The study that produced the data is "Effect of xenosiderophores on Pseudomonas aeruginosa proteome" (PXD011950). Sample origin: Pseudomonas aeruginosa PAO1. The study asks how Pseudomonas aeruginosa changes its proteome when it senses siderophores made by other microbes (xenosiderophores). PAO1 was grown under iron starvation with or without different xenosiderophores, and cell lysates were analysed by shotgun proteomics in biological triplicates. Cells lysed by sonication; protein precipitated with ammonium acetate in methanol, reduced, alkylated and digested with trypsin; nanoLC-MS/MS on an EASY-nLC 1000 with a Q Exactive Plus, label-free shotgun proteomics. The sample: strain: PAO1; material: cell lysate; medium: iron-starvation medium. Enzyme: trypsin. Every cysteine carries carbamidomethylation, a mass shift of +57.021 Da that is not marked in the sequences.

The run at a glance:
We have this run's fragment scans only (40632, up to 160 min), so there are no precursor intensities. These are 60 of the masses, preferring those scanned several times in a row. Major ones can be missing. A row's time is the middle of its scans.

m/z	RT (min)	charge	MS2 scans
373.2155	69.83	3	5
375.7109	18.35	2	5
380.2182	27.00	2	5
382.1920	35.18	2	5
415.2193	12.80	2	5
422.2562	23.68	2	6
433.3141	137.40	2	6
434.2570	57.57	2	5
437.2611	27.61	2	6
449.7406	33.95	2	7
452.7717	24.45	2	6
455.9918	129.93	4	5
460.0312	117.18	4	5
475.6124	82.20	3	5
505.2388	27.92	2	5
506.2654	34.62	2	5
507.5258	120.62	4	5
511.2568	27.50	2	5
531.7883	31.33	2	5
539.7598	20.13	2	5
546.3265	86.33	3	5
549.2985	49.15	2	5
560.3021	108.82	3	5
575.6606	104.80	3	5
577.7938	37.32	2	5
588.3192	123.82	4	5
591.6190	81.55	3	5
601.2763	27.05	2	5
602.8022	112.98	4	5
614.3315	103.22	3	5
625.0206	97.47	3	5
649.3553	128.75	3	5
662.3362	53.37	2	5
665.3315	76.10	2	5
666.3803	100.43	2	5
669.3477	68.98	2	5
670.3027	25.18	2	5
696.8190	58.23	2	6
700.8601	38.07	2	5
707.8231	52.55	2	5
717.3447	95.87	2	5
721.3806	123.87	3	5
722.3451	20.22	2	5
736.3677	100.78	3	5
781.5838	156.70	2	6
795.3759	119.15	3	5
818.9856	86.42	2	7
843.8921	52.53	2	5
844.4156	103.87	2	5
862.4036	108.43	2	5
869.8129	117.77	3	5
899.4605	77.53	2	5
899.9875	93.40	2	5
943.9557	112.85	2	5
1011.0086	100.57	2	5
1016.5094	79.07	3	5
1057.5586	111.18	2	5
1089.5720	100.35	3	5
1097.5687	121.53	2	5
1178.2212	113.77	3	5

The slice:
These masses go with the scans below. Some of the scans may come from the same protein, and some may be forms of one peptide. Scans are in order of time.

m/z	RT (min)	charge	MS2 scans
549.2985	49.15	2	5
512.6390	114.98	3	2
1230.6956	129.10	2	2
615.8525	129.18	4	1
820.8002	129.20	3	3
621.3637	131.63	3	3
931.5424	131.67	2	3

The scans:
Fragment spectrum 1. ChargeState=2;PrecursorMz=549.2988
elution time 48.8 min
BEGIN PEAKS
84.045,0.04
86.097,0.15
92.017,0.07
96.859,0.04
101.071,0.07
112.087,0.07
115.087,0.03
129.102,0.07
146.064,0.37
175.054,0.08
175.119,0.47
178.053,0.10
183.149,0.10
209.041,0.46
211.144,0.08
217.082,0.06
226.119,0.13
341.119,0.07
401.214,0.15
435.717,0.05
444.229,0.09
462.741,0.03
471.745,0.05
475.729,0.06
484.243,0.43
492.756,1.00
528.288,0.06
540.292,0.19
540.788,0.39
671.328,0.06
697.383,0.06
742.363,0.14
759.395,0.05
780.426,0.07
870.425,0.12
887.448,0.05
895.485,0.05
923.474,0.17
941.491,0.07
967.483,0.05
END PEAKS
Interpreted peaks: 175.119 [y1], 401.214 [y3], 759.395 [y6], 887.448 [y7], 444.229 [y7++], 492.756 [y8++], 211.144 [b2], 697.383 [b6], 923.474 [b8], 671.328 [y5-NH3], 742.363 [y6-NH3], 870.425 [y7-NH3], 435.717 [y7-NH3++], 967.483 [y8-NH3], 484.243 [y8-NH3++], 183.149 [a2], 895.485 [a8], 540.292 [prec-H2O++], 540.788 [prec-NH3++], 226.119 [int PQ], 84.045 [imm. E-H2O], 86.097 [imm. L/I], 101.071 [imm. Q], 112.087 [imm. R-NH3]
Shortlist:
- LPQAMRPER | 99%

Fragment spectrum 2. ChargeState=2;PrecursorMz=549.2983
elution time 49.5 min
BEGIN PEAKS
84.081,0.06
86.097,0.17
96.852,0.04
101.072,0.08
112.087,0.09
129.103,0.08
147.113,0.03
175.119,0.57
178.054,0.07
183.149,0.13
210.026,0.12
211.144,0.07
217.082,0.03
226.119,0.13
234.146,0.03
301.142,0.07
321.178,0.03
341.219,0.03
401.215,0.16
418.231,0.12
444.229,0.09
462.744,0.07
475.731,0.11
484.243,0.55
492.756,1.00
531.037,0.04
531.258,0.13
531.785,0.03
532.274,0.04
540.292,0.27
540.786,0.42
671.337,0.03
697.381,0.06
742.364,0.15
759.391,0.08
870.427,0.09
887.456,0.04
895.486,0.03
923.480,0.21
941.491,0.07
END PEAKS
Same precursor as scan 1. Shared peaks include scan 1's b6, b8, y1, y3, y6, y7, y7++ and y8++.
Interpreted peaks: 175.119 [y1], 401.215 [y3], 759.391 [y6], 887.456 [y7], 444.229 [y7++], 492.756 [y8++], 211.144 [b2], 697.381 [b6], 923.480 [b8], 742.364 [y6-NH3], 870.427 [y7-NH3], 484.243 [y8-NH3++], 183.149 [a2], 895.486 [a8], 540.292 [prec-H2O++], 540.786 [prec-NH3++], 226.119 [int PQ], 86.097 [imm. L/I], 101.072 [imm. Q], 112.087 [imm. R-NH3]
Shortlist:
- LPQAMRPER | 99%

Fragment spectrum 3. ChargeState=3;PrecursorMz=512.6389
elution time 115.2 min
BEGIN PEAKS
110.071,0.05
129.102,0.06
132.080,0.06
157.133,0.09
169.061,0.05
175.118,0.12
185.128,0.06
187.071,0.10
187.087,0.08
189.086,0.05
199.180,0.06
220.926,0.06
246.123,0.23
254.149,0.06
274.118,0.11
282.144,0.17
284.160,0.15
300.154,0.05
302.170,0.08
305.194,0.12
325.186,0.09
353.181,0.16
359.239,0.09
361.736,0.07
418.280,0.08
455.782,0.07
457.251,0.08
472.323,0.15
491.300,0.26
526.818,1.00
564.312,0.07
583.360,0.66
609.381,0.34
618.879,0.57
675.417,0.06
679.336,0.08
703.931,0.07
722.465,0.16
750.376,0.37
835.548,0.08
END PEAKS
Interpreted peaks: 175.118 [y1], 457.251 [y4], 455.782 [y8++], 491.300 [y9++], 526.818 [y10++], 583.360 [y11++], 618.879 [y12++], 675.417 [y13++], 703.931 [y14++], 187.071 [b2], 300.154 [b3], 169.061 [b2-H2O], 282.144 [b3-H2O], 353.181 [b4-H2O], 157.133 [int LA-CO], 185.128 [int LA]
Shortlist:
- EGLALAAALLRPQGR | 99%

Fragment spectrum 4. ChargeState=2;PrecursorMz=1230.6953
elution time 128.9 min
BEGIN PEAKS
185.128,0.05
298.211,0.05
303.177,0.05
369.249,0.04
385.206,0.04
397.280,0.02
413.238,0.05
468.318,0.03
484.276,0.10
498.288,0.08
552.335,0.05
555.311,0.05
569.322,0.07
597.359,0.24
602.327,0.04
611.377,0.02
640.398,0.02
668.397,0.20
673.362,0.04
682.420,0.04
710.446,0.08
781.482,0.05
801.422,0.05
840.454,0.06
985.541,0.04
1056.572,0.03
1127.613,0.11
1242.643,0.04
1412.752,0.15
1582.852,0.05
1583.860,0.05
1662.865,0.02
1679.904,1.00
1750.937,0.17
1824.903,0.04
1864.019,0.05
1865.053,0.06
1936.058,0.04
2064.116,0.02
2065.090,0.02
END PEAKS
Interpreted peaks: 303.177 [y2], 602.327 [y5], 673.362 [y6], 801.422 [y7], 985.541 [y9], 1056.572 [y10], 1127.613 [y11], 1242.643 [y12], 1412.752 [y14], 1582.852 [y16], 1679.904 [y17], 840.454 [y17++], 1750.937 [y18], 1864.019 [y19], 2064.116 [y21], 185.128 [b2], 298.211 [b3], 397.280 [b4], 597.359 [b6], 710.446 [b7], 781.482 [b8], 1662.865 [y17-NH3], 385.206 [int EALA], 413.238 [int ALVE], 1583.860 [y16 iso1]
Shortlist:
- IALVEALAPGLGLDAAALQAGLEQR | 50%
- LALVEALAPGLGLDAAALQAGLEQR | 50%
Leucine and isoleucine cannot be told apart here.

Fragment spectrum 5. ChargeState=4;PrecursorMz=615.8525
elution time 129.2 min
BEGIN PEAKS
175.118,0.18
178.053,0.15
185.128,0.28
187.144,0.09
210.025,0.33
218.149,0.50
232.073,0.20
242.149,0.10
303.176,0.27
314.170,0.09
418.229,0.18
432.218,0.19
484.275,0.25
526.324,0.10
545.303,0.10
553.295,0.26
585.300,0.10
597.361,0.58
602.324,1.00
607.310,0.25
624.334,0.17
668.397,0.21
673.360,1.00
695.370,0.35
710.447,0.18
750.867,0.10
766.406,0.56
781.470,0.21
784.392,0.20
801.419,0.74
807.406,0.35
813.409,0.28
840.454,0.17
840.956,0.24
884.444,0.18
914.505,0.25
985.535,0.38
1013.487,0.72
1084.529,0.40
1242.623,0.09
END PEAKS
Interpreted peaks: 175.118 [y1], 303.176 [y2], 432.218 [y3], 545.303 [y4], 602.324 [y5], 673.360 [y6], 801.419 [y7], 914.505 [y8], 985.535 [y9], 1242.623 [y12], 840.454 [y17++], 185.128 [b2], 526.324 [b5], 597.361 [b6], 710.447 [b7], 781.470 [b8], 585.300 [y5-NH3], 784.392 [y7-NH3], 484.275 [y9-H2O++], 242.149 [int LQ], 314.170 [int EAL], 553.295 [int PGLGLD], 840.956 [y17++ iso1]
Shortlist:
- IALVEALAPGLGLDAAALQAGLEQR | 50%
- LALVEALAPGLGLDAAALQAGLEQR | 50%
Leucine and isoleucine cannot be told apart here.
Further peaks fit a co-eluting peptide: RVEAEVEAEAK (2+, m/z 615.82): 218.149 [y2], 418.229 [y4], 813.409 [b7], 884.444 [b8], 1013.487 [b9], 1084.529 [b10]

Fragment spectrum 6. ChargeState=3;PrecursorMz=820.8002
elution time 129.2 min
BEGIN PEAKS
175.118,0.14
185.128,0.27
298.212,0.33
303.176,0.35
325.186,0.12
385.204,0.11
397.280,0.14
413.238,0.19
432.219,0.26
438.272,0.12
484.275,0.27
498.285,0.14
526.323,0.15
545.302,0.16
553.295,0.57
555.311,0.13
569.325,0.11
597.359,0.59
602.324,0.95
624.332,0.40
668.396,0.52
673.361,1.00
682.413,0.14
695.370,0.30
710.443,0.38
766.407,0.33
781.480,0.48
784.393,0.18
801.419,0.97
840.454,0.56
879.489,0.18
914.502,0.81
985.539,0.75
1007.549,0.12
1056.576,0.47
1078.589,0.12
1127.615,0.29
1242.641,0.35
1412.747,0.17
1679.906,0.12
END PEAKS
Interpreted peaks: 175.118 [y1], 303.176 [y2], 432.219 [y3], 545.302 [y4], 602.324 [y5], 673.361 [y6], 801.419 [y7], 914.502 [y8], 985.539 [y9], 1056.576 [y10], 1127.615 [y11], 1242.641 [y12], 1412.747 [y14], 1679.906 [y17], 840.454 [y17++], 185.128 [b2], 298.212 [b3], 397.280 [b4], 526.323 [b5], 597.359 [b6], 710.443 [b7], 781.480 [b8], 784.393 [y7-NH3], 555.311 [y11-H2O++], 325.186 [int PGLG], 385.204 [int EALA], 413.238 [int ALVE], 438.272 [int PGLGL], 553.295 [int PGLGLD]
Shortlist:
- IALVEALAPGLGLDAAALQAGLEQR | 50%
- LALVEALAPGLGLDAAALQAGLEQR | 50%
Leucine and isoleucine cannot be told apart here.

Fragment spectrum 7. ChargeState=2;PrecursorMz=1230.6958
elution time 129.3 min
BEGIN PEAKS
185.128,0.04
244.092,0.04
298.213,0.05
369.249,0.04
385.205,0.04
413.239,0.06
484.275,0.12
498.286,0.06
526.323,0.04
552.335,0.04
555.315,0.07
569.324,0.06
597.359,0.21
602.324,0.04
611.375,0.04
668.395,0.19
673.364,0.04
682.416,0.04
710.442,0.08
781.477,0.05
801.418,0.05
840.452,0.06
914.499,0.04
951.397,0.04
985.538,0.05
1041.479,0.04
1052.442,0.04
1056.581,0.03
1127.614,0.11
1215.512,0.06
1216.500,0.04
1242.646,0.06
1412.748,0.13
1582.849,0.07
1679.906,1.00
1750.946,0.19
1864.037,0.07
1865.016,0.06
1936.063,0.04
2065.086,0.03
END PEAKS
Interpreted peaks: 602.324 [y5], 673.364 [y6], 801.418 [y7], 914.499 [y8], 985.538 [y9], 1056.581 [y10], 1127.614 [y11], 1242.646 [y12], 1412.748 [y14], 1582.849 [y16], 1679.906 [y17], 840.452 [y17++], 1750.946 [y18], 1864.037 [y19], 185.128 [b2], 298.213 [b3], 526.323 [b5], 597.359 [b6], 710.442 [b7], 781.477 [b8], 385.205 [int EALA], 413.239 [int ALVE]
Shortlist:
- IALVEALAPGLGLDAAALQAGLEQR | 50%
- LALVEALAPGLGLDAAALQAGLEQR | 50%
Leucine and isoleucine cannot be told apart here.

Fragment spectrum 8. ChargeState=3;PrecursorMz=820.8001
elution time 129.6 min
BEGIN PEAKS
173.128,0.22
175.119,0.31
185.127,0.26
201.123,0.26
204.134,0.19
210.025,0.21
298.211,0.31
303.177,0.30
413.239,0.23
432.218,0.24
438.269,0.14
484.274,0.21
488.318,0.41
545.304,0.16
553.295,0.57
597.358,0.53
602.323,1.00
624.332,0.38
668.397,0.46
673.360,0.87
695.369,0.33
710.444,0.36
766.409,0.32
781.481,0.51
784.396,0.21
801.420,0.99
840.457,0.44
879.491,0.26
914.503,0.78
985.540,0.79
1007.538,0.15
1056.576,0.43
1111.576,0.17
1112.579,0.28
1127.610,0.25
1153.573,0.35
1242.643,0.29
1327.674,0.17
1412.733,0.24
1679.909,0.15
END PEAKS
Interpreted peaks: 175.119 [y1], 303.177 [y2], 432.218 [y3], 545.304 [y4], 602.323 [y5], 673.360 [y6], 801.420 [y7], 914.503 [y8], 985.540 [y9], 1056.576 [y10], 1127.610 [y11], 1242.643 [y12], 1412.733 [y14], 1679.909 [y17], 840.457 [y17++], 185.127 [b2], 298.211 [b3], 597.358 [b6], 710.444 [b7], 781.481 [b8], 784.396 [y7-NH3], 484.274 [y9-H2O++], 413.239 [int ALVE], 438.269 [int PGLGL], 553.295 [int PGLGLD]
Shortlist:
- IALVEALAPGLGLDAAALQAGLEQR | 50%
- LALVEALAPGLGLDAAALQAGLEQR | 50%
Leucine and isoleucine cannot be told apart here.

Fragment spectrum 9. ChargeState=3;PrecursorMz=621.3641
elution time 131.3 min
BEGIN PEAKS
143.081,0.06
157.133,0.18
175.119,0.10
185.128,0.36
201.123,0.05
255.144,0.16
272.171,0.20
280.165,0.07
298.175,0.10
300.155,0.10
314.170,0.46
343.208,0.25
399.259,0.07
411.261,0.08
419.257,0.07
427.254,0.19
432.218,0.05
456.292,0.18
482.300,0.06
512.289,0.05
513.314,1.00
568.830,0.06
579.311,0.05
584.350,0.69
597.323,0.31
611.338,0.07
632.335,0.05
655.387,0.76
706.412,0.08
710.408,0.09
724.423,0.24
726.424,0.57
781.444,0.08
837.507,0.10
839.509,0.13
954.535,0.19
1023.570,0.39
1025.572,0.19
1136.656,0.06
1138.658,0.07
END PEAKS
Interpreted peaks: 175.119 [y1], 272.171 [y2], 343.208 [y3], 456.292 [y4], 513.314 [y5], 584.350 [y6], 655.387 [y7], 726.424 [y8], 839.509 [y9], 954.535 [y10], 1025.572 [y11], 1138.658 [y12], 185.128 [b2], 314.170 [b3], 427.254 [b4], 611.338 [b6], 724.423 [b7], 837.507 [b8], 1023.570 [b10], 1136.656 [b11], 255.144 [y2-NH3], 706.412 [b7-H2O], 157.133 [a2], 399.259 [a4], 143.081 [int AA], 201.123 [int SL], 280.165 [int LPS-H2O], 298.175 [int LPS], 300.155 [int LAD], 411.261 [int LPSL], 482.300 [int PSLLA], 597.323 [int PSLLAD]
Shortlist:
- LAELPSLLADLAAAGLAPR | 99%

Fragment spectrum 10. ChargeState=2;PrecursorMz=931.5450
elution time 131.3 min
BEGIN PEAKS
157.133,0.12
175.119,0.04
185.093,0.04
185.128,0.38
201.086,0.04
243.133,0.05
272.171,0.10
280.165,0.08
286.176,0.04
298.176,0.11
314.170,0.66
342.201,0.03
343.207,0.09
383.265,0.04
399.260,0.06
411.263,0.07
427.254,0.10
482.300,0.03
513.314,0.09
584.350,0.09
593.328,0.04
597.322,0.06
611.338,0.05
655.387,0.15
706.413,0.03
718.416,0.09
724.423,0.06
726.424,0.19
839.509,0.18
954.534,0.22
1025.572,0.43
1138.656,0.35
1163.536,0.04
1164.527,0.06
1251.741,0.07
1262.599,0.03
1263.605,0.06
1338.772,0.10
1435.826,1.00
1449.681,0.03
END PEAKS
The same neutral mass as scan 9, at another charge and at about the same time. Shared peaks include scan 9's y5, y6, y7, y8, y9, y10, y11 and y12.
Interpreted peaks: 175.119 [y1], 272.171 [y2], 343.207 [y3], 513.314 [y5], 584.350 [y6], 655.387 [y7], 726.424 [y8], 839.509 [y9], 954.534 [y10], 1025.572 [y11], 1138.656 [y12], 1251.741 [y13], 1338.772 [y14], 1435.826 [y15], 718.416 [y15++], 185.128 [b2], 314.170 [b3], 427.254 [b4], 611.338 [b6], 724.423 [b7], 593.328 [b6-H2O], 706.413 [b7-H2O], 157.133 [a2], 286.176 [a3], 399.260 [a4], 185.093 [int PS], 201.086 [int AE], 243.133 [int EL], 280.165 [int LPS-H2O], 298.176 [int LPS], 482.300 [int PSLLA], 597.322 [int PSLLAD]
Shortlist:
- LAELPSLLADLAAAGLAPR | 99%

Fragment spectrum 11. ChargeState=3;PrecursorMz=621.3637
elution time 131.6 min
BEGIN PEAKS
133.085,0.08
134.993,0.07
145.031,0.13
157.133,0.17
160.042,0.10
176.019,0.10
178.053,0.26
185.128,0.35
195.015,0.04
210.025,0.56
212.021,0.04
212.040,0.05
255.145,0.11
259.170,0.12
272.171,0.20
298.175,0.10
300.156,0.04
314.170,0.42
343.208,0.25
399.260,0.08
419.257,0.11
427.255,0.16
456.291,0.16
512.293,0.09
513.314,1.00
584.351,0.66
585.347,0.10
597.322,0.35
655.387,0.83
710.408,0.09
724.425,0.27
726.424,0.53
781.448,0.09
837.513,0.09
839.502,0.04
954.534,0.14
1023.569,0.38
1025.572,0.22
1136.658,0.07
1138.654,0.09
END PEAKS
Same precursor as scan 9 and at about the same time. Shared peaks include that scan's y5, y6, y7, y8, y9, y10, y11 and y12.
Interpreted peaks: 272.171 [y2], 343.208 [y3], 456.291 [y4], 513.314 [y5], 584.351 [y6], 655.387 [y7], 726.424 [y8], 839.502 [y9], 954.534 [y10], 1025.572 [y11], 1138.654 [y12], 185.128 [b2], 314.170 [b3], 427.255 [b4], 724.425 [b7], 837.513 [b8], 1023.569 [b10], 1136.658 [b11], 255.145 [y2-NH3], 157.133 [a2], 399.260 [a4], 298.175 [int LPS], 300.156 [int LAD], 597.322 [int PSLLAD]
Shortlist:
- LAELPSLLADLAAAGLAPR | 99%

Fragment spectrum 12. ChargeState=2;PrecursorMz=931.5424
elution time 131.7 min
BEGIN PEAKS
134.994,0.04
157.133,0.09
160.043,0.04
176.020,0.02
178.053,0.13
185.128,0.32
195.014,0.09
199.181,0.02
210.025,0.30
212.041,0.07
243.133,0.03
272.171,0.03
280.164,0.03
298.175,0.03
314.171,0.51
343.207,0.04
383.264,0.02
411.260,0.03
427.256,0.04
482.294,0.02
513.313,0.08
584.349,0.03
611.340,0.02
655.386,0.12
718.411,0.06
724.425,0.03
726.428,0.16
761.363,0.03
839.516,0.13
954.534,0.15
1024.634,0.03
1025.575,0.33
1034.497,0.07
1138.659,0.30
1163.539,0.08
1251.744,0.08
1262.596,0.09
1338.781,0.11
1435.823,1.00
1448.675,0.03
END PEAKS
The same neutral mass as scan 9, at another charge and at about the same time. Recurring here: that scan's y5, y6, y7, y8, y9, y10, y11 and y12.
Interpreted peaks: 272.171 [y2], 343.207 [y3], 513.313 [y5], 584.349 [y6], 655.386 [y7], 726.428 [y8], 839.516 [y9], 954.534 [y10], 1025.575 [y11], 1138.659 [y12], 1251.744 [y13], 1338.781 [y14], 1435.823 [y15], 718.411 [y15++], 185.128 [b2], 314.171 [b3], 427.256 [b4], 611.340 [b6], 724.425 [b7], 157.133 [a2], 243.133 [int EL], 280.164 [int LPS-H2O], 298.175 [int LPS], 411.260 [int LPSL], 482.294 [int PSLLA]
Shortlist:
- LAELPSLLADLAAAGLAPR | 99%

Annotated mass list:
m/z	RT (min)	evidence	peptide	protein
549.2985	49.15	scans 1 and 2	LPQAMRPER	pchE
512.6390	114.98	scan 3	EGLALAAALLRPQGR	pchE
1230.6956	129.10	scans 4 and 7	IALVEALAPGLGLDAAALQAGLEQR (I or L uncertain)	pchE
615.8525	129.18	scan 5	IALVEALAPGLGLDAAALQAGLEQR (I or L uncertain)	pchE
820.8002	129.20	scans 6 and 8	IALVEALAPGLGLDAAALQAGLEQR (I or L uncertain)	pchE
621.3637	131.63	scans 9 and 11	LAELPSLLADLAAAGLAPR	pchE
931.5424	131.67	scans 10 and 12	LAELPSLLADLAAAGLAPR	pchE

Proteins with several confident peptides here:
- Scans 1, 2, 3, 4, 5, 6, 7, 8, 9, 10, 11 and 12: 4 peptides of Pyochelin synthetase PchE (pchE, G3XCV2). These scans cover residues 1211-1225, 1252-1270 and 1278-1311 of its 1438 residues.